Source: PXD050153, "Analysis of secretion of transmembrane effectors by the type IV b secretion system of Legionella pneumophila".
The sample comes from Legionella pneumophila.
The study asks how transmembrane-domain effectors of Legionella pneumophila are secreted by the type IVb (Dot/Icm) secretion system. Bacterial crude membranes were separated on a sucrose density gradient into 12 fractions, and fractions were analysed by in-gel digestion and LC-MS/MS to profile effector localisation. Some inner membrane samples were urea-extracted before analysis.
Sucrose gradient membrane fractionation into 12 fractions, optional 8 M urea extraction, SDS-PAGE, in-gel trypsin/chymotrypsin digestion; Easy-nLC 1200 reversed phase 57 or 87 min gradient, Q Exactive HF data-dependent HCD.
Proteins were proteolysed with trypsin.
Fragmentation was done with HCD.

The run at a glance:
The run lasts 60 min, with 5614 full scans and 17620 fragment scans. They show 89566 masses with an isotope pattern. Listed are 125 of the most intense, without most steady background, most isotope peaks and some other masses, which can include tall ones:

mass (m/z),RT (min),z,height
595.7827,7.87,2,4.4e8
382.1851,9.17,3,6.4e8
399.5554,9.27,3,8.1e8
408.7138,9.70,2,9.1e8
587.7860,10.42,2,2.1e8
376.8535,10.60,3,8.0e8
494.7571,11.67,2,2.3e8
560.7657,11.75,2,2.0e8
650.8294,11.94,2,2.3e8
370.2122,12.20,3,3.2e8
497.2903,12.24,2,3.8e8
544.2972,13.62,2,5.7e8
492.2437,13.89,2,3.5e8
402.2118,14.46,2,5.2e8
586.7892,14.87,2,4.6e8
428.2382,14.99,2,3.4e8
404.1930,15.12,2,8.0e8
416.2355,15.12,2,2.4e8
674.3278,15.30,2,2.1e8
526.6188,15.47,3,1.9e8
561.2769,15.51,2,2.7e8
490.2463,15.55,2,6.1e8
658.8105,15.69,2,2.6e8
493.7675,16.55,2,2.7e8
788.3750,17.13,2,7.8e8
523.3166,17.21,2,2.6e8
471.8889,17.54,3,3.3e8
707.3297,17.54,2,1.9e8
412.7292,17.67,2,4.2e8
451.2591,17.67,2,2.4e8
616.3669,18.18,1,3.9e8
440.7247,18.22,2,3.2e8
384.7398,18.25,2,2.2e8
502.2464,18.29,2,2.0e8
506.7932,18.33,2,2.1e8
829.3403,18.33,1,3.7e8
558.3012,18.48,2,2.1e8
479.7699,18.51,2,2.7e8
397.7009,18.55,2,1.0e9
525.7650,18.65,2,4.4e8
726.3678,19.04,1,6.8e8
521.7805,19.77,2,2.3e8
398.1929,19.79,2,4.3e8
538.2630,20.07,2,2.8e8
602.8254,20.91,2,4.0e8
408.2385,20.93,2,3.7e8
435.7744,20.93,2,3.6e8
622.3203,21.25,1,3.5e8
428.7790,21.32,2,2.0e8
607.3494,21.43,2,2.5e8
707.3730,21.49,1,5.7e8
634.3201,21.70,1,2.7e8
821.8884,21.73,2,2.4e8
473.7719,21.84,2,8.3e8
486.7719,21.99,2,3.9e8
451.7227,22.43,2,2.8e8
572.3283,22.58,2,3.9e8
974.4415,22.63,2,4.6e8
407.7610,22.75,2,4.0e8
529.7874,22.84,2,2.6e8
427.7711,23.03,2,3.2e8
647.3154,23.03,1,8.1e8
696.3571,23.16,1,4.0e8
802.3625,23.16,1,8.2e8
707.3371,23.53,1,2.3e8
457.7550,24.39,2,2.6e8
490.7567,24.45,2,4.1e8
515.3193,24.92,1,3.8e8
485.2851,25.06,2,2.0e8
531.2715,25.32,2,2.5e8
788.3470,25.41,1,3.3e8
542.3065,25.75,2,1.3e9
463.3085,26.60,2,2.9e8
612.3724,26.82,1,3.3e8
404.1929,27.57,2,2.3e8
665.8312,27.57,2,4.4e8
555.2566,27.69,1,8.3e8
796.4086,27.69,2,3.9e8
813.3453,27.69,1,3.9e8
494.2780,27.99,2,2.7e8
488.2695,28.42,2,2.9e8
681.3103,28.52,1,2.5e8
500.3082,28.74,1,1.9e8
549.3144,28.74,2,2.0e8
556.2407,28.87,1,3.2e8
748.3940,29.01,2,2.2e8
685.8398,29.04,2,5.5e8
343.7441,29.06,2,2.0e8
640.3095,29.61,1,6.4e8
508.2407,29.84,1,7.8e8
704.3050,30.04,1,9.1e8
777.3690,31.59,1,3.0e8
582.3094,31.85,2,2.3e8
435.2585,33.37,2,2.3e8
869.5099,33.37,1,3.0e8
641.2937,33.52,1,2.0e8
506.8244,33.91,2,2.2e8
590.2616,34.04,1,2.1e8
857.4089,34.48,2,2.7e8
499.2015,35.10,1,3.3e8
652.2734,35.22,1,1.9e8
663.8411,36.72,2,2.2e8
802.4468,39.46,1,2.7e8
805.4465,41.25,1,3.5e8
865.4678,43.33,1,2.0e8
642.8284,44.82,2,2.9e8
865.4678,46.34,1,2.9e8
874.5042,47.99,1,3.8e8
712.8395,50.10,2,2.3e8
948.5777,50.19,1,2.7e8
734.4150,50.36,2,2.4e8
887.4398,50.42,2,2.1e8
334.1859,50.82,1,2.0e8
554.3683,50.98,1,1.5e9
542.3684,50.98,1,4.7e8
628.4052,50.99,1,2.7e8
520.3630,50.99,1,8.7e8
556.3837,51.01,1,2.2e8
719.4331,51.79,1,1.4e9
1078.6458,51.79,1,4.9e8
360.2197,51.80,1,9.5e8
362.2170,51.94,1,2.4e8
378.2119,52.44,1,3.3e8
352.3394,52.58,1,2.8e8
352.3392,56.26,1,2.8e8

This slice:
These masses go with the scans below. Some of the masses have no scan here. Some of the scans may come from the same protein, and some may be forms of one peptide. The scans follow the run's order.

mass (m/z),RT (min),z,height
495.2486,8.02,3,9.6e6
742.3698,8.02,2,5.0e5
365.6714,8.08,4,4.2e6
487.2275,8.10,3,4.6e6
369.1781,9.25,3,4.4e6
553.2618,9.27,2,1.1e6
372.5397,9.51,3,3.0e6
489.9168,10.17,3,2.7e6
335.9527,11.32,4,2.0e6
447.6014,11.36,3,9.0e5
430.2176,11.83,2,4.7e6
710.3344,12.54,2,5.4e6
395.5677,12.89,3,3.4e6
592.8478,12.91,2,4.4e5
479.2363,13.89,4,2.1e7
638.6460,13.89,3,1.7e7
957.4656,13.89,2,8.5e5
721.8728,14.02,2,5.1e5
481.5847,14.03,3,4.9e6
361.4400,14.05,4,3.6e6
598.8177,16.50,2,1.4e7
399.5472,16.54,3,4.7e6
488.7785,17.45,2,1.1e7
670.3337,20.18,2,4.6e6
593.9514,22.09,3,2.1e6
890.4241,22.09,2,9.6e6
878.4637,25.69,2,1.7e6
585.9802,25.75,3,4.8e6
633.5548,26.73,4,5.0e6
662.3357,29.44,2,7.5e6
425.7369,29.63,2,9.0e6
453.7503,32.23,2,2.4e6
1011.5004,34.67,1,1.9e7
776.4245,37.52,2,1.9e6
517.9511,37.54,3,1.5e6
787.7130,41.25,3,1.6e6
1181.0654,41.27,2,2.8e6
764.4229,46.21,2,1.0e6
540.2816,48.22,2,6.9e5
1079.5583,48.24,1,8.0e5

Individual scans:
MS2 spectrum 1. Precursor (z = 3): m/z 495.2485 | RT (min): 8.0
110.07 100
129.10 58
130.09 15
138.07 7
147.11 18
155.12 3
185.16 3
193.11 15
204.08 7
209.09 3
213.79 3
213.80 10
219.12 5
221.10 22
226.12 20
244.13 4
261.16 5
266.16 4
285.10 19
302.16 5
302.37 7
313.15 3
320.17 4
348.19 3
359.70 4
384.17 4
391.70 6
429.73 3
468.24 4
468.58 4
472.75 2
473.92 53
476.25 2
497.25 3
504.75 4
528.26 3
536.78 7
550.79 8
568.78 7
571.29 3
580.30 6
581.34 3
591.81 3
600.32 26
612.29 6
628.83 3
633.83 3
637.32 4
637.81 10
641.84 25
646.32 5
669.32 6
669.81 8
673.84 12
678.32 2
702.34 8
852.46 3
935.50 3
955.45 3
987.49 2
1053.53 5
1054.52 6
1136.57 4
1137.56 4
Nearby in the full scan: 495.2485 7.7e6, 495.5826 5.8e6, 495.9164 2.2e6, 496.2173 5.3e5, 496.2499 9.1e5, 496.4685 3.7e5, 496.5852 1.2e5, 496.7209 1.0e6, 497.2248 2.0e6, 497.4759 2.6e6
Suggested sequence: HM[+15.9949]VIERPEQSNK 0.99
Identified fragments:
110.07 immonium H
129.10 y1-H2O
473.92 precursor-CH4SO 3+
600.32 y10 2+
641.84 y11-CH4SO 2+
221.10 b2-CH4SO
285.10 b2
147.11 y1
130.09 y1-NH3
673.84 y11 2+
702.34 y6
550.79 y9 2+
568.78 b9 2+
669.32 b11 2+
612.29 b10 2+
391.70 b6 2+
261.16 y2
384.17 b3
504.75 b8 2+
320.17 b3-CH4SO
244.13 y2-NH3
348.19 y3
429.73 y7 2+
497.25 b4
591.81 y10-NH3 2+
476.25 y4
987.49 y8

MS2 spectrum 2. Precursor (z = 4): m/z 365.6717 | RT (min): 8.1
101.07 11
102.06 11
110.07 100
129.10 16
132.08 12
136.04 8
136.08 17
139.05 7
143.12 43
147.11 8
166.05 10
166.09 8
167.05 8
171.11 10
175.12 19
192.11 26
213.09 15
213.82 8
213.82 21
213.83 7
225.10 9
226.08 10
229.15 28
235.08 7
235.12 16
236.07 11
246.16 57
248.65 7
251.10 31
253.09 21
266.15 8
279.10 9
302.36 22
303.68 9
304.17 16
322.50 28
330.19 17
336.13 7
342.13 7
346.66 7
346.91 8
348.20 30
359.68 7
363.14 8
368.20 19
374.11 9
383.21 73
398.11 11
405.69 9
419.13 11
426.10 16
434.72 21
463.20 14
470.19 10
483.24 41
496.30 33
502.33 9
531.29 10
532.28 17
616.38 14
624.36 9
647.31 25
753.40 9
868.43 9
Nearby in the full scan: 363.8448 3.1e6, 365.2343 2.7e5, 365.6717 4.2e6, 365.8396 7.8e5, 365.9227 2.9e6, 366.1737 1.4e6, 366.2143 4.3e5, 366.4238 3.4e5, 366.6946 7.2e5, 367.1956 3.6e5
Suggested sequence: NQDHPDEQLHAR 0.99
Identified fragments:
110.07 immonium H
383.21 y3
246.16 y2
483.24 y8 2+
496.30 y4
322.50 y8 3+
192.11 y3 2+
434.72 y7 2+
253.09 int. DH
368.20 y6-H2O 2+
175.12 y1
235.12 int. HP
304.17 y5-NH3 2+
213.09 int. PD
101.07 immonium Q
102.06 immonium E
226.08 b2-NH3
470.19 int. PDEQ
753.40 y6
225.10 b2-H2O
624.36 y5
868.43 y7
342.13 int. PDE
248.65 y4 2+

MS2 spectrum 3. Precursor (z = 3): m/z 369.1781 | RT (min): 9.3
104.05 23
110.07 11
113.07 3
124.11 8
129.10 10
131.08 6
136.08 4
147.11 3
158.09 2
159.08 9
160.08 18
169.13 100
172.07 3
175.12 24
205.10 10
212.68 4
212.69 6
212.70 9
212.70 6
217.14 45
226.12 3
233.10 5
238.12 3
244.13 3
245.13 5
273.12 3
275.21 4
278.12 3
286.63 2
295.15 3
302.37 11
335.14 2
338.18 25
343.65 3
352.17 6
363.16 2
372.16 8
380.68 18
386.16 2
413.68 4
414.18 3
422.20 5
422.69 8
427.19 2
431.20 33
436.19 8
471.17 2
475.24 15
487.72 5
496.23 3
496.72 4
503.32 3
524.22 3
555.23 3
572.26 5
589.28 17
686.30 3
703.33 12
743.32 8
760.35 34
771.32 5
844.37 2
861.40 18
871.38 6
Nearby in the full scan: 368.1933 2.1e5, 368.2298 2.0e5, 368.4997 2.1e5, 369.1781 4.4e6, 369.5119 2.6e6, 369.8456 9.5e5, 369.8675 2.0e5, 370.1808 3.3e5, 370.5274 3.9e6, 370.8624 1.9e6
Suggested sequence: LMTGNNHYR 0.99
Identified fragments:
217.14 a2
760.35 y6
431.20 y7 2+
338.18 y2
175.12 y1
104.05 immonium M
861.40 y7
380.68 y6 2+
589.28 y4
475.24 y3
703.33 y5
110.07 immonium H
205.10 int. MT-CO
159.08 int. TG
422.69 y7-NH3 2+
743.32 y6-NH3
372.16 y6-NH3 2+
352.17 y5 2+
131.08 int. TG-CO
245.13 b2
422.20 y7-H2O 2+
233.10 int. MT
572.26 y4-NH3
487.72 y8-H2O 2+
496.72 y8 2+
136.08 immonium Y
172.07 int. GN
343.65 y5-NH3 2+
295.15 y4 2+
686.30 y5-NH3
273.12 int. TGN
238.12 y3 2+
844.37 y7-NH3
286.63 y4-NH3 2+
158.09 y1-NH3

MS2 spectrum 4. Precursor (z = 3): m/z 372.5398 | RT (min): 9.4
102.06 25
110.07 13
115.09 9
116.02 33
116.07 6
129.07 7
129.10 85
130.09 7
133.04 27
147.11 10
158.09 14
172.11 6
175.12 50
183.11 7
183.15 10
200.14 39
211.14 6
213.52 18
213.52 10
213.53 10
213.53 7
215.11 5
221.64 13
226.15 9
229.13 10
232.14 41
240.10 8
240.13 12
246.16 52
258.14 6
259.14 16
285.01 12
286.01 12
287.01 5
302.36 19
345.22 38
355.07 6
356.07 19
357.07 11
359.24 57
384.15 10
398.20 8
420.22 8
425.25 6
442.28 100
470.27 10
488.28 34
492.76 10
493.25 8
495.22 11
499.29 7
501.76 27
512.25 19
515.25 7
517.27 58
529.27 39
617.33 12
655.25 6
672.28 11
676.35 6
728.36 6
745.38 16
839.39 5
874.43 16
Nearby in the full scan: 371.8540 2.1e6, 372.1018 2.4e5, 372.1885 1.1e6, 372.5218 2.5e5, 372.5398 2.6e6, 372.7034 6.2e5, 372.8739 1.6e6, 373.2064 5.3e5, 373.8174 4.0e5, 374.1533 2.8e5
Suggested sequence: no peptide assigned
Several fragments fit a peptide of similar m/z: KPGDNC[+57.0215]PLGR, 3+, precursor 371.85. Ions: y1 175.12, b2 226.15, y2 232.14, y3 345.22, b4 398.20, y4 442.28, b5 512.25, b6 672.28

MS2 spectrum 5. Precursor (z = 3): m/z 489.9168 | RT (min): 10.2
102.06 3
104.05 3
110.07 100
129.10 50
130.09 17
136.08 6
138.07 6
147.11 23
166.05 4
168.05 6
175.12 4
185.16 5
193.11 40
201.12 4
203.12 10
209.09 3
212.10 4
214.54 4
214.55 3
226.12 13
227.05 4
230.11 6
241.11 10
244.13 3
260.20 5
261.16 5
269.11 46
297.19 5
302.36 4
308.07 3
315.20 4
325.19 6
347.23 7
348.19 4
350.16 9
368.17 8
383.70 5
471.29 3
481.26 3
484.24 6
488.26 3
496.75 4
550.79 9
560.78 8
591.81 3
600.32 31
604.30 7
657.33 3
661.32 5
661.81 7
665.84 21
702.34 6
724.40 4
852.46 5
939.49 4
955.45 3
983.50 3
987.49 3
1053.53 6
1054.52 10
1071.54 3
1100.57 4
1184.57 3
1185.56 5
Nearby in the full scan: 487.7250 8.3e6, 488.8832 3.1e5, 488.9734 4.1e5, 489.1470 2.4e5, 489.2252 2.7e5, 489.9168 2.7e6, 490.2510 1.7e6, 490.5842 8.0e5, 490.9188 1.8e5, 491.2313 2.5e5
Against scan 1, the neutral mass is about 16.00 Da lighter. Recurring here: scan 1's y1, y2, y3, y6, y8, y9 2+ and y10 2+. Shifted by that mass, divided by the ion's charge: that scan's b2 to 269.11, b3 to 368.17, b4 to 481.26, b6 2+ to 383.70, b8 2+ to 496.75.
Suggested sequence: HMVIERPEQSNK 0.99
Identified fragments:
110.07 immonium H
129.10 y1-H2O
269.11 b2
600.32 y10 2+
147.11 y1
665.84 y11 2+
130.09 y1-NH3
241.11 a2
550.79 y9 2+
350.16 b3-H2O
560.78 b9 2+
368.17 b3
604.30 b10 2+
702.34 y6
230.11 y4-NH3 2+
484.24 precursor-NH3 3+
383.70 b6 2+
261.16 y2
661.32 b11 2+
1100.57 y9
348.19 y3
496.75 b8 2+
102.06 immonium E
244.13 y2-NH3
104.05 immonium M
987.49 y8
591.81 y10-NH3 2+
481.26 b4
657.33 y11-NH3 2+

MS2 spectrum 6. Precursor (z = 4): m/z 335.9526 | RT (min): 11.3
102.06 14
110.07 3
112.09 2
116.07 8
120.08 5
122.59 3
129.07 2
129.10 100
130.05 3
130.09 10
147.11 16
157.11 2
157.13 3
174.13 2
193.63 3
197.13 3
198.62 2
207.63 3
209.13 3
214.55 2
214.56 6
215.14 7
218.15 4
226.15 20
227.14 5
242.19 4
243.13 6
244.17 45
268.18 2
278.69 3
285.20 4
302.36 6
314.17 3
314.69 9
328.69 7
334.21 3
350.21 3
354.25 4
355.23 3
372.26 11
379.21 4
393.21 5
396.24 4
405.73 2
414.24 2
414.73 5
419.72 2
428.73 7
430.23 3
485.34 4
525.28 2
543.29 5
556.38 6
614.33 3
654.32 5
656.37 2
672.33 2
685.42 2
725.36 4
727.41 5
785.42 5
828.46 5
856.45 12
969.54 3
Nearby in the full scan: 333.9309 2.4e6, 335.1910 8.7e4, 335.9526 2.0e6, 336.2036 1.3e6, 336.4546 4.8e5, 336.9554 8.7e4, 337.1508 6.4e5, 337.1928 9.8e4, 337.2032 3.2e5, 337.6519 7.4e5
Suggested sequence: RKEELEALKPK 0.99
Identified fragments:
129.10 y1-H2O
244.17 y2
226.15 y2-H2O
147.11 y1
102.06 immonium E
856.45 b7
372.26 y3
130.09 y1-NH3
215.14 int. EL-CO
328.69 b5 2+
428.73 b7 2+
556.38 y5
243.13 int. EL
227.14 y2-NH3
543.29 b4
785.42 b6
828.46 a7
393.21 b6 2+
396.24 b3-H2O
485.34 y4
242.19 int. LK
354.25 y3-H2O
285.20 b2
969.54 b8
355.23 y3-NH3
207.63 b3 2+
122.59 y2 2+
334.21 y6-H2O 2+
278.69 y5 2+
314.17 int. LEA
268.18 b2-NH3
112.09 immonium R-NH3
685.42 y6
525.28 b4-H2O
656.37 b5
198.62 b3-H2O 2+
414.24 b3
419.72 b7-H2O 2+

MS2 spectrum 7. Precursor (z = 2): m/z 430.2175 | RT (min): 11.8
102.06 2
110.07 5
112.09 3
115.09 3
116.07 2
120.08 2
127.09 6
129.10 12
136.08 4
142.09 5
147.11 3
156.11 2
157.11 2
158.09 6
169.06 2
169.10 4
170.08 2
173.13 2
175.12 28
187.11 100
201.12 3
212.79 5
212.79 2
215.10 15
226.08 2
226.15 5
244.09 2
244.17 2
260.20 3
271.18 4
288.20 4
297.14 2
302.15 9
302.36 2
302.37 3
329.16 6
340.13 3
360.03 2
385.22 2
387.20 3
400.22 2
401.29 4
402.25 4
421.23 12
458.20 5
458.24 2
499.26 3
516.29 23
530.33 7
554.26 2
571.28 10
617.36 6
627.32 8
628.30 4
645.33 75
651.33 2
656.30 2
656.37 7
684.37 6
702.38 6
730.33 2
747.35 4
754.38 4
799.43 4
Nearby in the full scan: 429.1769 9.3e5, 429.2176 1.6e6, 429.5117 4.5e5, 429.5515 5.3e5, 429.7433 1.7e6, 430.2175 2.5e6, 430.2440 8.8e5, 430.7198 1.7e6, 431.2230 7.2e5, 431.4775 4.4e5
Suggested sequence: DVENNLR 0.99
Identified fragments:
187.11 a2
645.33 y5
175.12 y1
516.29 y4
215.10 b2
627.32 y5-H2O
158.09 y1-NH3
271.18 y2-NH3
288.20 y2
628.30 y5-NH3
402.25 y3
112.09 immonium R-NH3
499.26 y4-NH3
157.11 y1-H2O
102.06 immonium E
385.22 y3-NH3
226.08 int. EN-H2O
244.09 int. EN

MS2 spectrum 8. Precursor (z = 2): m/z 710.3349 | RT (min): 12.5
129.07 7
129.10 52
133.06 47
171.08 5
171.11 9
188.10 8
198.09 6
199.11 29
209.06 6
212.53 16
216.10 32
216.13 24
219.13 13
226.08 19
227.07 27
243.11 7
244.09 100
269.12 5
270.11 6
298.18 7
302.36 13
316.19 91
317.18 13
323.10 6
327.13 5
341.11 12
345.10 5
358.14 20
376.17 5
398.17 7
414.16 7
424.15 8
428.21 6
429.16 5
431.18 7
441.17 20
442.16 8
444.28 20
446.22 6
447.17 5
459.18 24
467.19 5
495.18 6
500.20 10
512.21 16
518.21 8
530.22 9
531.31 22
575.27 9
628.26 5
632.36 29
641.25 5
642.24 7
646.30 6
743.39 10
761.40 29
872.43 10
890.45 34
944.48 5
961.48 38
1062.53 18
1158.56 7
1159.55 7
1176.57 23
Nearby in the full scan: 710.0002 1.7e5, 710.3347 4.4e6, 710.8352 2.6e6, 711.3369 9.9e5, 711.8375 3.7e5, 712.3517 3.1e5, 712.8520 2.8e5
Suggested sequence: DQNTAEETSKPTV 0.99
Identified fragments:
244.09 b2
316.19 y3
961.48 y9
890.45 y8
216.10 a2
199.11 int. PT
632.36 y6
761.40 y7
227.07 b2-NH3
459.18 b4
216.13 int. SK
1176.57 y11
531.31 y5
441.17 b4-H2O
444.28 y4
358.14 b3
226.08 b2-H2O
1062.53 y10
512.21 b5-H2O
317.18 int. TSK
219.13 y2
341.11 b3-NH3
872.43 y8-H2O
743.39 y7-H2O
530.22 b5
171.11 int. PT-CO
442.16 b4-NH3
431.18 int. TAEE
298.18 y3-H2O
642.24 b6-NH3
243.11 int. QN
1159.55 y11-NH3
1158.56 y11-H2O
446.22 int. ETSK
641.25 b6-H2O
447.17 int. EETS

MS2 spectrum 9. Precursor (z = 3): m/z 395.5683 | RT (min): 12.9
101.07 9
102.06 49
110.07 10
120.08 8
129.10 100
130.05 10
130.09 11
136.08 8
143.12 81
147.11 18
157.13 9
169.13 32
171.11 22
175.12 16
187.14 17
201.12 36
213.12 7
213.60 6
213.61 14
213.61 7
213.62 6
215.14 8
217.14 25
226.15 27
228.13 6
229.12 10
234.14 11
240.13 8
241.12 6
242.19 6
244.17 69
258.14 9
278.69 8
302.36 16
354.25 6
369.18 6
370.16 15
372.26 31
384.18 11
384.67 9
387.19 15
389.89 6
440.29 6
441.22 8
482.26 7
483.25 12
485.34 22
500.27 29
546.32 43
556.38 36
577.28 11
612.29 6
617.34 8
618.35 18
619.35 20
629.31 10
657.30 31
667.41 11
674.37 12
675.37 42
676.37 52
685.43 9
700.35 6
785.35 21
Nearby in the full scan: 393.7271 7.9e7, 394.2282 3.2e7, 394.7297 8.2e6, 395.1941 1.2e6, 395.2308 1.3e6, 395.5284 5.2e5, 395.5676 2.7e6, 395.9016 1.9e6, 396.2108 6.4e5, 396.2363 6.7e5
Compared with scan 6, the neutral mass is about 156.10 Da lighter. The peaks in common include that scan's y1, y2, y3, y4, y5, y5 2+ and y6. Shifted by that mass: scan 6's b3 to 258.14 (b2 here), b4 to 387.19 (b3 here), b5 to 500.27 (b4 here), b6 to 629.31 (b5 here), b7 to 700.35 (b6 here).
Suggested sequence: KEELEALKPK 0.99
Identified fragments:
129.10 y1-H2O
244.17 y2
102.06 immonium E
556.38 y5
372.26 y3
500.27 b4
226.15 y2-H2O
485.34 y4
147.11 y1
370.16 b3-NH3
387.19 b3
483.25 b4-NH3
667.41 y6-H2O
130.09 y1-NH3
629.31 b5
258.14 b2
685.43 y6
278.69 y5 2+
240.13 b2-H2O
482.26 b4-H2O
389.89 precursor-NH3 3+
612.29 b5-NH3
369.18 b3-H2O
354.25 y3-H2O
700.35 b6
241.12 b2-NH3

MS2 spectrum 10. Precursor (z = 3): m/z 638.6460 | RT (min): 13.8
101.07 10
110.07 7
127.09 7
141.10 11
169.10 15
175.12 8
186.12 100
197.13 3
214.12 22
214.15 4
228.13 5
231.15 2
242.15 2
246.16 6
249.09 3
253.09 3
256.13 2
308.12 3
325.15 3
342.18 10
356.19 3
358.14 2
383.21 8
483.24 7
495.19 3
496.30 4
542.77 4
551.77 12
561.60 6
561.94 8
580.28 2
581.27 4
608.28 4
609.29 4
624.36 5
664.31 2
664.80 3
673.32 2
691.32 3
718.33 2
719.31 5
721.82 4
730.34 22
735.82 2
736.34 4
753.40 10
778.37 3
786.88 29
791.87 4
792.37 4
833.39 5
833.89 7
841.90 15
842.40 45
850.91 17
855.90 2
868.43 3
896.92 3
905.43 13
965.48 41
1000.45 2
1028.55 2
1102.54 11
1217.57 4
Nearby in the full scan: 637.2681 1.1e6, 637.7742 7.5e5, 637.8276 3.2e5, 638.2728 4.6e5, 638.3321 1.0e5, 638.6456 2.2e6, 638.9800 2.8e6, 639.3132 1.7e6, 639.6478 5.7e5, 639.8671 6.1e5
Compared with scan 2, this peptide measures about 454.26 Da heavier. The peaks in common include scan 2's y1, y2, y3, y4, y5, y6, y7 and y8 2+.
Suggested sequence: NVQLNQDHPDEQLHAR 0.99
Identified fragments:
186.12 a2
842.40 y14-NH3 2+
965.48 y8
786.88 y13 2+
214.12 b2
730.34 y12 2+
850.91 y14 2+
841.90 y14-H2O 2+
551.77 y9 2+
1102.54 y9
342.18 b3
753.40 y6
101.07 immonium Q
175.12 y1
383.21 y3
483.24 y8 2+
110.07 immonium H
246.16 y2
228.13 int. VQ
624.36 y5
721.82 y12-NH3 2+
581.27 b10 2+
609.29 y10 2+
214.15 int. QL-CO
496.30 y4
542.77 y9-H2O 2+
1217.57 y10
664.80 y11-NH3 2+
778.37 y13-NH3 2+
868.43 y7
495.19 int. NQDH
356.19 int. QLN
325.15 b3-NH3
253.09 int. DH
664.31 y11-H2O 2+
673.32 y11 2+
358.14 int. NQD
242.15 int. QL

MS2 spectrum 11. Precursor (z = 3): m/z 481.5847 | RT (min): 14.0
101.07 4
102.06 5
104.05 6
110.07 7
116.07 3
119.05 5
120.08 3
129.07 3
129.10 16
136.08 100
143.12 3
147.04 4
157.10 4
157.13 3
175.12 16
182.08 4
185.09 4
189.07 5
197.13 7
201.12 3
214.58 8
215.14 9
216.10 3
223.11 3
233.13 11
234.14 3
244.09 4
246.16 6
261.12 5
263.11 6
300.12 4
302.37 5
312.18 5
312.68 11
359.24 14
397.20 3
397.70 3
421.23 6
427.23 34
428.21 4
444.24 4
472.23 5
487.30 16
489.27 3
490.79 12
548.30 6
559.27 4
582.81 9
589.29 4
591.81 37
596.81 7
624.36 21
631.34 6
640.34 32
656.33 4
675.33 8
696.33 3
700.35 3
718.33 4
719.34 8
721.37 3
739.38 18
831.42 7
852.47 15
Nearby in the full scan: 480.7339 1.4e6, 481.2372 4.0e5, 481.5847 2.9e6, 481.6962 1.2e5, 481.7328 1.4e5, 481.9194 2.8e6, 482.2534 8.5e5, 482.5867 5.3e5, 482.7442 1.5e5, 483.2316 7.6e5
Suggested sequence: YPSDKLDHQLAR 0.99
Identified fragments:
136.08 immonium Y
591.81 y10 2+
427.23 y11 3+
640.34 y11 2+
624.36 y5
739.38 y6
175.12 y1
487.30 y4
852.47 y7
359.24 y3
490.79 y8 2+
233.13 a2
312.68 y5 2+
582.81 y10-H2O 2+
110.07 immonium H
548.30 y9 2+
631.34 y11-H2O 2+
246.16 y2
261.12 b2
428.21 int. PSDK
157.10 int. PS-CO
300.12 int. PSD
185.09 int. PS
101.07 immonium Q
656.33 int. PSDKLD
444.24 int. SDKL
721.37 y6-H2O

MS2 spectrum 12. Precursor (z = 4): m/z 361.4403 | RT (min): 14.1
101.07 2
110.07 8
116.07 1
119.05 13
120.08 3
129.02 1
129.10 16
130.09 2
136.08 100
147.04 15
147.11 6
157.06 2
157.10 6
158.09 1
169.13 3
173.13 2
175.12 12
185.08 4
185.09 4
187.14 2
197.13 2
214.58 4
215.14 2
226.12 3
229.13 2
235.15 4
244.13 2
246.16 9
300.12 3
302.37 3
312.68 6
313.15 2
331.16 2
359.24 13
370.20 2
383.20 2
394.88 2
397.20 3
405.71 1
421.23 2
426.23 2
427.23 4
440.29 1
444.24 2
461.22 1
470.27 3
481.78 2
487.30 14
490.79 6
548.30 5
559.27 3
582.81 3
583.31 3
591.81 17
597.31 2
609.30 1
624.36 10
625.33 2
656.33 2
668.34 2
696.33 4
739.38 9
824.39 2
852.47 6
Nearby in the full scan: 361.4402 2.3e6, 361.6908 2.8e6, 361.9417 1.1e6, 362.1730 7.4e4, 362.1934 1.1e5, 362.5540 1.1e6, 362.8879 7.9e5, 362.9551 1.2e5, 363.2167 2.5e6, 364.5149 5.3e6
The same neutral mass as scan 11, at another charge and at about the same time. The peaks in common include that scan's y5, y5 2+, y6, y7, y8 2+, y9 2+, y10 2+ and y11 3+.
Suggested sequence: YPSDKLDHQLAR 0.99
Identified fragments:
136.08 immonium Y
591.81 y10 2+
487.30 y4
359.24 y3
175.12 y1
624.36 y5
739.38 y6
246.16 y2
110.07 immonium H
157.10 int. PS-CO
852.47 y7
312.68 y5 2+
490.79 y8 2+
548.30 y9 2+
427.23 y11 3+
185.09 int. PS
470.27 y4-NH3
583.31 y10-H2O 2+ isotope
582.81 y10-H2O 2+
300.12 int. PSD
101.07 immonium Q
370.20 y6 2+
444.24 int. SDKL
244.13 int. DK
481.78 y8-H2O 2+
313.15 int. SDK-H2O
394.88 y10 3+
331.16 int. SDK
656.33 int. PSDKLD
229.13 y2-NH3
158.09 y1-NH3

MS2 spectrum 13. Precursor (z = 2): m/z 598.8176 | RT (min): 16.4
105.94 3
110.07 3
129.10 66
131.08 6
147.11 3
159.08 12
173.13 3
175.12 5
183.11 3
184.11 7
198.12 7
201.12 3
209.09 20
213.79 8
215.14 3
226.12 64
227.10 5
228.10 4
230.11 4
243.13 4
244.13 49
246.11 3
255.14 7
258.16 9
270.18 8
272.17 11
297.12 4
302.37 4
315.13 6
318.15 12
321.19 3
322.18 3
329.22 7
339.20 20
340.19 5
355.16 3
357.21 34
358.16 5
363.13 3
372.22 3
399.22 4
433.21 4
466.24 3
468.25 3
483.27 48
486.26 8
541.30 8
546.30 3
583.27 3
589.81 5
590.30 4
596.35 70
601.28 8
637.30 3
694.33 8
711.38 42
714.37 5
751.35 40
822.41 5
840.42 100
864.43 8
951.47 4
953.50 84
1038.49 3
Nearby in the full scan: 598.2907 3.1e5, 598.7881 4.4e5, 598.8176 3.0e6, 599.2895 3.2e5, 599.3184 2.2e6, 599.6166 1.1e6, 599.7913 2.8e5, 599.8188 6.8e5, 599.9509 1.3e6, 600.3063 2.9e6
Suggested sequence: DKIEDLPNPR 0.99
Identified fragments:
840.42 y7
953.50 y8
596.35 y5
226.12 b2-H2O
244.13 b2
483.27 y4
711.38 y6
357.21 b3
339.20 b3-H2O
272.17 y2
486.26 b4
601.28 b5
541.30 y9 2+
255.14 y2-NH3
329.22 a3
227.10 b2-NH3
358.16 int. IED
175.12 y1
714.37 b6
589.81 precursor-H2O 2+
340.19 b3-NH3
822.41 y7-H2O
243.13 int. IE
590.30 precursor-NH3 2+
466.24 y4-NH3
468.25 b4-H2O
215.14 int. IE-CO
583.27 b5-H2O

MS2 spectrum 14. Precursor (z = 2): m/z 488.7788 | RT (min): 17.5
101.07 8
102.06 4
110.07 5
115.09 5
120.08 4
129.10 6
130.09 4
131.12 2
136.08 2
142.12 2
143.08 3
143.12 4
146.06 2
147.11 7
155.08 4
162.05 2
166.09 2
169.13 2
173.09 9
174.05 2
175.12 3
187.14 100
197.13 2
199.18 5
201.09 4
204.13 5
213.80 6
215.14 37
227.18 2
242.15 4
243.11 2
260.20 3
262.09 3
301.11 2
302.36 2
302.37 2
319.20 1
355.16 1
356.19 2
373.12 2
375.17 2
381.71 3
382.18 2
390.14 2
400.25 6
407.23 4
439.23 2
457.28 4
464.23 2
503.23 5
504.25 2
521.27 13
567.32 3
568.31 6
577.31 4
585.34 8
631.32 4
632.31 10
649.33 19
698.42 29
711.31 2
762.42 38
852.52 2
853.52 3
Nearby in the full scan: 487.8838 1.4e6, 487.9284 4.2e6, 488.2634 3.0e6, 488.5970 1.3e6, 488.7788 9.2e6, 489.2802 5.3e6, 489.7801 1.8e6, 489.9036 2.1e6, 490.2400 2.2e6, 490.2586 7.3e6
Suggested sequence: TLIQNM[+15.9949]IK 0.99
Identified fragments:
187.14 a2
762.42 y6
215.14 b2
698.42 y6-CH4SO
649.33 y5
521.27 y4
632.31 y5-NH3
101.07 immonium Q
585.34 y5-CH4SO
147.11 y1
129.10 y1-H2O
503.23 int. IQNM[+15.9949]
199.18 int. LI-CO
242.15 int. IQ
130.09 y1-NH3
457.28 y4-CH4SO
407.23 y3
262.09 int. NM[+15.9949]
381.71 y6 2+
260.20 y2
390.14 int. QNM[+15.9949]
227.18 int. LI
243.11 int. QN
356.19 int. IQN
504.25 y4-NH3
197.13 b2-H2O
375.17 int. NM[+15.9949]I

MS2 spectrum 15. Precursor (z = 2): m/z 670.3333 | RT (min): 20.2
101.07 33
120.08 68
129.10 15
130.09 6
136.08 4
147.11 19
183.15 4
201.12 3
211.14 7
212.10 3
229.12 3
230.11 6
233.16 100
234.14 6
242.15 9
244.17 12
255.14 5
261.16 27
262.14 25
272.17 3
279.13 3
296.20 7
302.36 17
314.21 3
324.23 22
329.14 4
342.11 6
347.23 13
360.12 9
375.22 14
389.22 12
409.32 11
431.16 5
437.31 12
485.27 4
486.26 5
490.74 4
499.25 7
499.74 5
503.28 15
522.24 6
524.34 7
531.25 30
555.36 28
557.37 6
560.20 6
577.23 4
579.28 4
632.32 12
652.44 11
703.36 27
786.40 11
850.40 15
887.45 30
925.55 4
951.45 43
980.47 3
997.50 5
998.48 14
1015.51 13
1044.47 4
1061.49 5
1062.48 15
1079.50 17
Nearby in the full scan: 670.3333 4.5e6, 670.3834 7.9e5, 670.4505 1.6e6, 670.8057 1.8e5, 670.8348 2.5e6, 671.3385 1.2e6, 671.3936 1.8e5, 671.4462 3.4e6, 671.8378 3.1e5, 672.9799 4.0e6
Suggested sequence: FLQTM[+15.9949]AEQLDK 0.99
Identified fragments:
233.16 a2
120.08 immonium F
951.45 y8
101.07 immonium Q
531.25 y9-H2O 2+
887.45 y8-CH4SO
703.36 y6
261.16 b2
262.14 y2
147.11 y1
1079.50 y9
503.28 y4
129.10 y1-H2O
1062.48 y9-NH3
850.40 y7
375.22 y3
1015.51 y9-CH4SO
389.22 b3
632.32 y5
786.40 y7-CH4SO
242.15 int. LQ
230.11 int. QT
130.09 y1-NH3
486.26 y4-NH3
1061.49 b9-NH3
485.27 y4-H2O
329.14 int. AEQ
212.10 int. QT-H2O
201.12 int. LD-CO
229.12 int. LD

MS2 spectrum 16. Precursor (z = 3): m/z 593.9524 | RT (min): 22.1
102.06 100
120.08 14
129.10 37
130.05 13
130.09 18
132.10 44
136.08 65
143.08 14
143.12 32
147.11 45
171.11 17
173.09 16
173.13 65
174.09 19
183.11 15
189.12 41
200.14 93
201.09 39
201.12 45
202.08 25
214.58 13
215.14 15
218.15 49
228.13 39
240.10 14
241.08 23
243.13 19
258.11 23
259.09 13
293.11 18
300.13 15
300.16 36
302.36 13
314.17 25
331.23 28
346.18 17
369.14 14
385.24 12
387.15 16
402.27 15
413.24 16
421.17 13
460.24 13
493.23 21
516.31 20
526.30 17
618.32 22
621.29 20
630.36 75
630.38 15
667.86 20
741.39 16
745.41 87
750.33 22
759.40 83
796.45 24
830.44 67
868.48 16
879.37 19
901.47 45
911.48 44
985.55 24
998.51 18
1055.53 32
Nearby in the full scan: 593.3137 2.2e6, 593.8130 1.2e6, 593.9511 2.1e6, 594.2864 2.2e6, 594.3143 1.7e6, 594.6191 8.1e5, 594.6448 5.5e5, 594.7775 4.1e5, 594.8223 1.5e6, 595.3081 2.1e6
Suggested sequence: LSYEQEEAAENNALAK 0.99
Identified fragments:
102.06 immonium E
200.14 y2-H2O
759.40 y7
630.36 y6
830.44 y8
136.08 immonium Y
173.13 a2
218.15 y2
201.12 b2
147.11 y1
901.47 y9
129.10 y1-H2O
331.23 y3
750.33 b6
493.23 b4
516.31 y5
621.29 b5
879.37 b7
130.09 y1-NH3
346.18 b3-H2O
387.15 int. EQE
741.39 y7-H2O
402.27 y4
300.13 int. NNA
183.11 b2-H2O
369.14 int. EQE-H2O
421.17 int. YEQ
385.24 y4-NH3

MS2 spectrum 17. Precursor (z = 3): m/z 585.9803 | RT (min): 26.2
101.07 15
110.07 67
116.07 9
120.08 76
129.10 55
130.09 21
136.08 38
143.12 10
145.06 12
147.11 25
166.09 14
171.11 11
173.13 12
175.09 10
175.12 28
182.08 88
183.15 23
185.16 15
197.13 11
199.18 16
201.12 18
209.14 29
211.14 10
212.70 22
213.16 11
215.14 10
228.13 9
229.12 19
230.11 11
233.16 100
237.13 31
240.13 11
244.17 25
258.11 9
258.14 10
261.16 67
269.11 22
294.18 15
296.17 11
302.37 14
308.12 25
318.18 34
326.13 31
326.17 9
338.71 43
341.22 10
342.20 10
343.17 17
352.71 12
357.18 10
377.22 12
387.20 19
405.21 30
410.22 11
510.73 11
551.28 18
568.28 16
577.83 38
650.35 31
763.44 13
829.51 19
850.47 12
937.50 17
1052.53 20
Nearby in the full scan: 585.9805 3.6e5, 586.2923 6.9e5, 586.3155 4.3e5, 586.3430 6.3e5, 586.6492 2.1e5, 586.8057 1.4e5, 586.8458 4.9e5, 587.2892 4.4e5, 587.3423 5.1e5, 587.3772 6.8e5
Suggested sequence: HVEKPIDSSIVEQFK 0.99
Identified fragments:
120.08 immonium F
110.07 immonium H
129.10 y1-H2O
237.13 b2
650.35 y5
405.21 y3-NH3
209.14 a2
147.11 y1
130.09 y1-NH3
1052.53 y9
551.28 y4
937.50 y8
294.18 y2
101.07 immonium Q
763.44 y6
850.47 y7
352.71 b6 2+
296.17 b5 2+
410.22 b7 2+
342.20 int. IVE
357.18 int. VEQ
326.17 int. PID

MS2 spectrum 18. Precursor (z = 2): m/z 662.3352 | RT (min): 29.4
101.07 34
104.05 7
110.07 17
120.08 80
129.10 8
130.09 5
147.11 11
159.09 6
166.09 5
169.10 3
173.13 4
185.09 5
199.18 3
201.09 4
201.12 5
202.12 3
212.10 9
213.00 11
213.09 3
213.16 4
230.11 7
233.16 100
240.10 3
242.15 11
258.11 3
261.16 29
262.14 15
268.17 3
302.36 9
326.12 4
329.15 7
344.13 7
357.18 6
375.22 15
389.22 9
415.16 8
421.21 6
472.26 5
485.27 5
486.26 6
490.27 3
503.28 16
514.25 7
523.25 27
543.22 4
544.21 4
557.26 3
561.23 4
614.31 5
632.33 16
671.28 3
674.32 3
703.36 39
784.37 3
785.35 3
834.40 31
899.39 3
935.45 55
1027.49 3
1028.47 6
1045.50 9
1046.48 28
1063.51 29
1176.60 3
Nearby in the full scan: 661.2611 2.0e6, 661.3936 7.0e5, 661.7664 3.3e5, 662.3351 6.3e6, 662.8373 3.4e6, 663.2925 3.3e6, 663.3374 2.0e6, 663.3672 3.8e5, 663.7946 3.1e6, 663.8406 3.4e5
Compared with scan 15, the neutral mass is about 16.00 Da lighter. The peaks in common include scan 15's b2, b3, y1, y2, y3, y4, y5 and y6. Shifted by that mass: that scan's y7 to 834.40, y8 to 935.45, y9 to 1063.51.
Suggested sequence: FLQTMAEQLDK 0.99
Identified fragments:
233.16 a2
120.08 immonium F
935.45 y8
703.36 y6
101.07 immonium Q
834.40 y7
261.16 b2
1063.51 y9
1046.48 y9-NH3
523.25 y9-H2O 2+
503.28 y4
632.33 y5
375.22 y3
262.14 y2
147.11 y1
242.15 int. LQ
389.22 b3
1045.50 b9-NH3
212.10 int. QT-H2O
129.10 y1-H2O
104.05 immonium M
230.11 int. QT
329.15 int. AEQ
486.26 y4-NH3
357.18 int. QLD
614.31 y5-H2O
130.09 y1-NH3
485.27 y4-H2O
472.26 b4-H2O
201.09 int. AE
1176.60 y10
490.27 b4
240.10 int. EQ-H2O
258.11 int. EQ
202.12 int. QT-CO

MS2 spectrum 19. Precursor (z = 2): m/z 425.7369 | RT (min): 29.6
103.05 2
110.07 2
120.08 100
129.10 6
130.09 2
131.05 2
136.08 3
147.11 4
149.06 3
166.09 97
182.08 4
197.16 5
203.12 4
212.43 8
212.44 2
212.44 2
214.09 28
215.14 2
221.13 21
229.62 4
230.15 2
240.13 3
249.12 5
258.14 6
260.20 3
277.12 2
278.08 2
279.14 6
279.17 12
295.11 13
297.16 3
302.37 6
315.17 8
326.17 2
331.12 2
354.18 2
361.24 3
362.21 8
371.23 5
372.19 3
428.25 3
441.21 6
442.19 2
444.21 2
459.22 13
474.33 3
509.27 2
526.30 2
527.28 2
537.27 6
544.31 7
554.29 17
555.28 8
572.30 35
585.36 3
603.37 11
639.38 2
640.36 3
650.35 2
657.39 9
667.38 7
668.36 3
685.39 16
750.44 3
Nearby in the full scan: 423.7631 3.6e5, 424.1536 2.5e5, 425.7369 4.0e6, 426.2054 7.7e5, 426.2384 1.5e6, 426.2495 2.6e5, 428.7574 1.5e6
Suggested sequence: KENSLLF 0.98
Identified fragments:
120.08 immonium F
166.09 y1
572.30 b5
554.29 b5-H2O
685.39 b6
459.22 b4
279.17 y2
657.39 a6
315.17 int. NSL
555.28 b5-NH3
544.31 a5
667.38 b6-H2O
441.21 b4-H2O
258.14 b2
428.25 int. NSLL
668.36 b6-NH3
372.19 b3
240.13 b2-H2O
297.16 int. NSL-H2O
230.15 a2
442.19 b4-NH3
354.18 b3-H2O
331.12 int. ENS
444.21 int. ENSL

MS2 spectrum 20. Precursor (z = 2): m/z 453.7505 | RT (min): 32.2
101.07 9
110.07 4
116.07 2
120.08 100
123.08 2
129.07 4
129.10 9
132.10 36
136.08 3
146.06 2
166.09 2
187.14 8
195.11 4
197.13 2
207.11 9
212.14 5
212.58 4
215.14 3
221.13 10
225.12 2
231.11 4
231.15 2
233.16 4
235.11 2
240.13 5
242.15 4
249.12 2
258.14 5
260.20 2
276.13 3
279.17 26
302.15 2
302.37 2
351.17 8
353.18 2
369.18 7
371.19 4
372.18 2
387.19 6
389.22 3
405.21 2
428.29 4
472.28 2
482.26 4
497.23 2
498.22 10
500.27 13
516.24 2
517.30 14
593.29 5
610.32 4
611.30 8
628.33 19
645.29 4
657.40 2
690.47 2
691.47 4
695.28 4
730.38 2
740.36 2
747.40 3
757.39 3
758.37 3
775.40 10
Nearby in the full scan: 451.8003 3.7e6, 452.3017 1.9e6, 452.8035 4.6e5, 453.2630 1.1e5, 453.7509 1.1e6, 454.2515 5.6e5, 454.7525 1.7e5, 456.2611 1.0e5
Suggested sequence: KEELQFL 0.98
Identified fragments:
120.08 immonium F
132.10 y1
279.17 y2
628.33 b5
500.27 b4
775.40 b6
101.07 immonium Q
611.30 b5-NH3
369.18 b3-H2O
387.19 b3
240.13 b2-H2O
258.14 b2
610.32 b5-H2O
242.15 int. LQ
371.19 int. ELQ
482.26 b4-H2O
389.22 y3-H2O
757.39 b6-H2O
758.37 b6-NH3
747.40 a6
276.13 int. QF
353.18 int. ELQ-H2O
472.28 a4
372.18 int. EEL

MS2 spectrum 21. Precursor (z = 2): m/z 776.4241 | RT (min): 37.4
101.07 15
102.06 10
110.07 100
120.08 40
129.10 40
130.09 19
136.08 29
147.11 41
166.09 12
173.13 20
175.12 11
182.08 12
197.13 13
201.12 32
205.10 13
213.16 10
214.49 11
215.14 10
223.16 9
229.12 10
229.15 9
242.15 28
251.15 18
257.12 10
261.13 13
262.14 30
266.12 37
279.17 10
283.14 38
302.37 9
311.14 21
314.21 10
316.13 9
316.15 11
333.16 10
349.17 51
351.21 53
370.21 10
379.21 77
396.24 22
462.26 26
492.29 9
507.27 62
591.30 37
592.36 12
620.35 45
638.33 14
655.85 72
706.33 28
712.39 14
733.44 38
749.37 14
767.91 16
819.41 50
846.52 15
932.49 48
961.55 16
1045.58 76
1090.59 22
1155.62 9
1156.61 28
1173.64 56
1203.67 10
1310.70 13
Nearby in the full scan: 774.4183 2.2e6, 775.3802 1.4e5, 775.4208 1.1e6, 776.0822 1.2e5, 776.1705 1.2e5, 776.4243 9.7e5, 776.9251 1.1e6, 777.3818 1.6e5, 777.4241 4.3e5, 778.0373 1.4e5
Suggested sequence: GALHQLILDELSDK 0.99
Identified fragments:
110.07 immonium H
379.21 b4
1045.58 y9
655.85 y11 2+
507.27 b5
1173.64 y10
351.21 a4
349.17 y3
819.41 y7
932.49 y8
620.35 b6
147.11 y1
129.10 y1-H2O
733.44 b7
266.12 int. HQ
591.30 y5
201.12 int. LS
262.14 y2
1156.61 y10-NH3
242.15 b3
706.33 y6
462.26 y4
1090.59 b10
173.13 int. LS-CO
130.09 y1-NH3
251.15 int. LH
767.91 precursor-NH3 2+
961.55 b9
846.52 b8
101.07 a2
712.39 y12 2+
1310.70 y11
592.36 a6
316.15 int. LSD
1203.67 b11
229.12 int. LD
102.06 immonium E
223.16 int. LH-CO
1155.62 y10-H2O
492.29 int. LHQL

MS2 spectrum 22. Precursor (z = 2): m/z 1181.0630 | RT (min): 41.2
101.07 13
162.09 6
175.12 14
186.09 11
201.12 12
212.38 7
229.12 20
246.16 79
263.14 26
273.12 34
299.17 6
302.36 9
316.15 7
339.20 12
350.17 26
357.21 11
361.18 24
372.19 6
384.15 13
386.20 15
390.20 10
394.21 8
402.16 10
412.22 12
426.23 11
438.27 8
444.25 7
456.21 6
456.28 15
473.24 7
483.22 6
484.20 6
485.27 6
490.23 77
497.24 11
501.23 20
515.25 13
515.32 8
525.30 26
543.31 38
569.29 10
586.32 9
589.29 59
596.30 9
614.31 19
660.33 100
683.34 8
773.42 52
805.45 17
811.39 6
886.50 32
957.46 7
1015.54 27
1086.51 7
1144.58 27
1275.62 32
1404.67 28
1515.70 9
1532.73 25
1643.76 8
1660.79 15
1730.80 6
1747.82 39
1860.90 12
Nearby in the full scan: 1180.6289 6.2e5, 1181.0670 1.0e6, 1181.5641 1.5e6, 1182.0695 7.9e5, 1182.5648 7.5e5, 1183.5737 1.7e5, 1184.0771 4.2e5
Suggested sequence: VESGQLSQQEMEELLAVEDAR 0.99
Identified fragments:
660.33 y6
246.16 y2
490.23 y4
589.29 y5
773.42 y7
1747.82 y15
273.12 int. SGQ
1275.62 y11
886.50 y8
1404.67 y12
1015.54 y9
1144.58 y10
1532.73 y13
361.18 y3
229.12 b2
501.23 b5
614.31 b6
386.20 int. SGQL
1660.79 y14
175.12 y1
101.07 immonium Q
201.12 a2
1860.90 y16
186.09 int. GQ
402.16 int. ESGQ
1515.70 y13-NH3
596.30 b6-H2O
586.32 a6
1643.76 y14-NH3
683.34 b7-H2O
316.15 b3
1086.51 b10
957.46 b9
473.24 a5
483.22 b5-H2O
484.20 b5-NH3
299.17 int. GQL
811.39 b8-H2O
1730.80 y15-NH3

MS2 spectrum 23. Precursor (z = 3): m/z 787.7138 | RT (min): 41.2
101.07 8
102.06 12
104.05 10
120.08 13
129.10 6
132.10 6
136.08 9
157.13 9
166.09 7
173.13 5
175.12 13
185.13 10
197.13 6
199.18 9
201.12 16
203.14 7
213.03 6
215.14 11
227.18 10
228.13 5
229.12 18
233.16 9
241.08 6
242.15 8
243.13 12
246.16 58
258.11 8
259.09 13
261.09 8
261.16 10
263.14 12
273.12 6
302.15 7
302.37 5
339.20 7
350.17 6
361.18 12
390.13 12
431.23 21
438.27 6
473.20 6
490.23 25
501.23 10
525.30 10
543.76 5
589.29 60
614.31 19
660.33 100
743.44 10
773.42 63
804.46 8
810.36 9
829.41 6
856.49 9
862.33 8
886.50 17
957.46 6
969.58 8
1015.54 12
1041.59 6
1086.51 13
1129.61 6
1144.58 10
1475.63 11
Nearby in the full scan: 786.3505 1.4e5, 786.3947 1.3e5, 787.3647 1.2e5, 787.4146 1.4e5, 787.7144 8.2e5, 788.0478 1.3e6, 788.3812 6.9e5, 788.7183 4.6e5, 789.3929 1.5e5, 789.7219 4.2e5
Same neutral mass as scan 22, in a different charge state and at about the same time. Shared peaks include scan 22's y3, y4, y5, y6, y7, y8, y9 and y10.
Suggested sequence: VESGQLSQQEMEELLAVEDAR 0.99
Identified fragments:
660.33 y6
773.42 y7
589.29 y5
246.16 y2
490.23 y4
614.31 b6
229.12 b2
886.50 y8
201.12 a2
175.12 y1
259.09 int. EE
1086.51 b10
102.06 immonium E
390.13 int. EME
361.18 y3
1015.54 y9
243.13 int. EL
215.14 int. EL-CO
1475.63 b13
501.23 b5
185.13 int. LA
1144.58 y10
227.18 int. LL
104.05 immonium M
157.13 int. LA-CO
199.18 int. LL-CO
101.07 immonium Q
261.09 int. EM
258.11 int. QE
242.15 int. QL
829.41 b8
273.12 int. SGQ
957.46 b9
241.08 int. EE-H2O
473.20 y4-NH3

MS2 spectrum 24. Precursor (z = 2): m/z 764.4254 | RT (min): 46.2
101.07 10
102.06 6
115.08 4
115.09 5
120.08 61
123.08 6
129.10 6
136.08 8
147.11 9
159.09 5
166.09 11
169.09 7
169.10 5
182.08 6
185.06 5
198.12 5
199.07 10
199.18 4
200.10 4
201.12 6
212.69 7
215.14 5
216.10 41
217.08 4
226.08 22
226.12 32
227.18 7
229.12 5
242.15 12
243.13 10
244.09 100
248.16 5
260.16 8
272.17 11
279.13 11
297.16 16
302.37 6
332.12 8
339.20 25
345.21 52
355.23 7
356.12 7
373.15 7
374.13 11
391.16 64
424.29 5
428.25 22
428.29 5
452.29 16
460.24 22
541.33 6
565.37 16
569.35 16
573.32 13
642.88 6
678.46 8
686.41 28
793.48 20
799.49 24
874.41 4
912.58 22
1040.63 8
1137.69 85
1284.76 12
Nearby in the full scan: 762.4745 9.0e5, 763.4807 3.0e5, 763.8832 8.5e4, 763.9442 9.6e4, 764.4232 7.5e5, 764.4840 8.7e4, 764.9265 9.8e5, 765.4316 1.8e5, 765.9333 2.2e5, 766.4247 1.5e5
Suggested sequence: NEFPQLILIDPTK 0.99
Identified fragments:
244.09 b2
1137.69 y10
391.16 b3
120.08 immonium F
345.21 y3
216.10 a2
226.12 int. PQ
686.41 y6
339.20 int. PQL
799.49 y7
226.08 b2-H2O
912.58 y8
460.24 y4
565.37 int. PQLIL
452.29 int. PQLI
569.35 y10 2+
573.32 y5
242.15 int. QL
1284.76 y11
374.13 b3-NH3
101.07 immonium Q
147.11 y1
678.46 int. PQLILI
1040.63 y9
355.23 int. QLI
373.15 b3-H2O
227.18 int. LI
102.06 immonium E
201.12 int. ID-CO
642.88 y11 2+
129.10 y1-H2O
229.12 int. ID
198.12 int. PQ-CO
248.16 y2
199.18 int. LI-CO

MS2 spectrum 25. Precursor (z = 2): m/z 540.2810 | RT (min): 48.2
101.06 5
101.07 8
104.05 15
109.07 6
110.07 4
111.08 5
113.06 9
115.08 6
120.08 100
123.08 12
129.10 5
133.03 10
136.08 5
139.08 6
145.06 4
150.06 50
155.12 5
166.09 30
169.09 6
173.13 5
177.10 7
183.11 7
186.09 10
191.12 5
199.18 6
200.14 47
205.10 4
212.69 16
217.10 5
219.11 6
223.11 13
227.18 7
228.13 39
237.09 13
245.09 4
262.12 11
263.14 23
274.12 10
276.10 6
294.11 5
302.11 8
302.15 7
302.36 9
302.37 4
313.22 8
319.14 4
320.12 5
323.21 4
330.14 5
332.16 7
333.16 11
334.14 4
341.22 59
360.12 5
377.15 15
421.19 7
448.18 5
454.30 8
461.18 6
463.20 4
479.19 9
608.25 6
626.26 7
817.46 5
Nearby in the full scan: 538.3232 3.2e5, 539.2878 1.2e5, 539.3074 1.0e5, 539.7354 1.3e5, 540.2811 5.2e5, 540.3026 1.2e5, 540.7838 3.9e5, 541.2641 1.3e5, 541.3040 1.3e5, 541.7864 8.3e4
Suggested sequence: NLLIFGQGSM 0.99
Identified fragments:
120.08 immonium F
341.22 b3
150.06 y1
200.14 a2
228.13 b2
104.05 immonium M
237.09 y2
333.16 int. FGQ
186.09 int. GQ
479.19 y5
101.07 immonium Q
313.22 a3
454.30 b4
227.18 int. LL
626.26 y6
177.10 int. FG-CO
461.18 y5-H2O
276.10 y3-H2O
608.25 y6-H2O
199.18 int. LL-CO
330.14 int. GQGS
294.11 y3
145.06 int. GS
323.21 b3-H2O
205.10 int. FG

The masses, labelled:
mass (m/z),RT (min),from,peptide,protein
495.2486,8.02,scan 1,HM[+15.9949]VIERPEQSNK,Lpg0634 family Dot/Icm T4SS effector (A0AAP8XS98)
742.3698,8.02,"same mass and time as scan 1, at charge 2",HM[+15.9949]VIERPEQSNK,Lpg0634 family Dot/Icm T4SS effector (A0AAP8XS98)
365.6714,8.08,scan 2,NQDHPDEQLHAR,Acyl-coenzyme A dehydrogenase (A0AAN5T0Y3)
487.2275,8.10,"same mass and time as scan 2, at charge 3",NQDHPDEQLHAR,Acyl-coenzyme A dehydrogenase (A0AAN5T0Y3)
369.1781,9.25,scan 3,LMTGNNHYR,Acyl-coenzyme A dehydrogenase (A0AAN5T0Y3)
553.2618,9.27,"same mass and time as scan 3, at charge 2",LMTGNNHYR,Acyl-coenzyme A dehydrogenase (A0AAN5T0Y3)
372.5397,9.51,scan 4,unlabelled,-
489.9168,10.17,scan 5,HMVIERPEQSNK,Lpg0634 family Dot/Icm T4SS effector (A0AAP8XS98)
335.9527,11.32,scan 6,RKEELEALKPK,Lpg0634 family Dot/Icm T4SS effector (A0AAP8XS98)
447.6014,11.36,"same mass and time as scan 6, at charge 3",RKEELEALKPK,Lpg0634 family Dot/Icm T4SS effector (A0AAP8XS98)
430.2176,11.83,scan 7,DVENNLR,Lpg0634 family Dot/Icm T4SS effector (A0AAP8XS98)
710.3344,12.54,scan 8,DQNTAEETSKPTV,Lpg0634 family Dot/Icm T4SS effector (A0AAP8XS98)
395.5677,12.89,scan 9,KEELEALKPK,Lpg0634 family Dot/Icm T4SS effector (A0AAP8XS98)
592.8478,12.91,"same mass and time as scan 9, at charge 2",KEELEALKPK,Lpg0634 family Dot/Icm T4SS effector (A0AAP8XS98)
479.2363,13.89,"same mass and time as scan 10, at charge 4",NVQLNQDHPDEQLHAR,Acyl-coenzyme A dehydrogenase (A0AAN5T0Y3)
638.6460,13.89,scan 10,NVQLNQDHPDEQLHAR,Acyl-coenzyme A dehydrogenase (A0AAN5T0Y3)
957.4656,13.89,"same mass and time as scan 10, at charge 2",NVQLNQDHPDEQLHAR,Acyl-coenzyme A dehydrogenase (A0AAN5T0Y3)
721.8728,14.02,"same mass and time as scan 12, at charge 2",YPSDKLDHQLAR,Acyl-coenzyme A dehydrogenase (A0AAN5T0Y3)
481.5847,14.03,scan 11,YPSDKLDHQLAR,Acyl-coenzyme A dehydrogenase (A0AAN5T0Y3)
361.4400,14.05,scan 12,YPSDKLDHQLAR,Acyl-coenzyme A dehydrogenase (A0AAN5T0Y3)
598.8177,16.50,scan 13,DKIEDLPNPR,Lpg0634 family Dot/Icm T4SS effector (A0AAP8XS98)
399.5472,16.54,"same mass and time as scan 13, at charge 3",DKIEDLPNPR,Lpg0634 family Dot/Icm T4SS effector (A0AAP8XS98)
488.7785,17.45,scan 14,TLIQNM[+15.9949]IK,Lpg0634 family Dot/Icm T4SS effector (A0AAP8XS98)
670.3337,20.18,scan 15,FLQTM[+15.9949]AEQLDK,Lpg0634 family Dot/Icm T4SS effector (A0AAP8XS98)
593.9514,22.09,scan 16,LSYEQEEAAENNALAK,Lpg0634 family Dot/Icm T4SS effector (A0AAP8XS98)
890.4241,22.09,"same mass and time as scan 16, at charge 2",LSYEQEEAAENNALAK,Lpg0634 family Dot/Icm T4SS effector (A0AAP8XS98)
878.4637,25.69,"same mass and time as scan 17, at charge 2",HVEKPIDSSIVEQFK,Lpg0634 family Dot/Icm T4SS effector (A0AAP8XS98)
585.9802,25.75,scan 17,HVEKPIDSSIVEQFK,Lpg0634 family Dot/Icm T4SS effector (A0AAP8XS98)
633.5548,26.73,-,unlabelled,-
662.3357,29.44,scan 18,FLQTMAEQLDK,Lpg0634 family Dot/Icm T4SS effector (A0AAP8XS98)
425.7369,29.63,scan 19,KENSLLF,Lpg0634 family Dot/Icm T4SS effector (A0AAP8XS98)
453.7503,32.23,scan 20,KEELQFL,Lpg0634 family Dot/Icm T4SS effector (A0AAP8XS98)
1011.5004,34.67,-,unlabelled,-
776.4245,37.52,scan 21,GALHQLILDELSDK,Lpg0634 family Dot/Icm T4SS effector (A0AAP8XS98)
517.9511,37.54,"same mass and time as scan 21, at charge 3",GALHQLILDELSDK,Lpg0634 family Dot/Icm T4SS effector (A0AAP8XS98)
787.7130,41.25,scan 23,VESGQLSQQEMEELLAVEDAR,Acyl-coenzyme A dehydrogenase (A0AAN5T0Y3)
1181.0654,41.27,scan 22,VESGQLSQQEMEELLAVEDAR,Acyl-coenzyme A dehydrogenase (A0AAN5T0Y3)
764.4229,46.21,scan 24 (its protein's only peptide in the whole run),NEFPQLILIDPTK,Acyltransferase (A0A2S6F1K5) (rests on one peptide)
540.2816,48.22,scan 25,NLLIFGQGSM,Acyl-coenzyme A dehydrogenase (A0AAN5T0Y3)
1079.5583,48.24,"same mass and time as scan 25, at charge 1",NLLIFGQGSM,Acyl-coenzyme A dehydrogenase (A0AAN5T0Y3)

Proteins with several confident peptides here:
- Scans 1, 5, 6, 7, 8, 9, 13, 14, 15, 16, 17, 18, 19, 20 and 21: 13 peptides of Lpg0634 family Dot/Icm T4SS effector (O6C86_12840, A0AAP8XS98). These scans cover residues 33-49, 85-91, 96-102, 166-181, 196-210, 217-230, 248-258, 334-345, 371-378, 392-402 and 437-449 of its 449 residues.
- Scans 2, 3, 10, 11, 12, 22, 23 and 25: 6 peptides of Acyl-coenzyme A dehydrogenase (JBJ86_06495, A0AAN5T0Y3). These scans cover residues 506-515, 627-642, 685-705 and 761-781 of its 812 residues.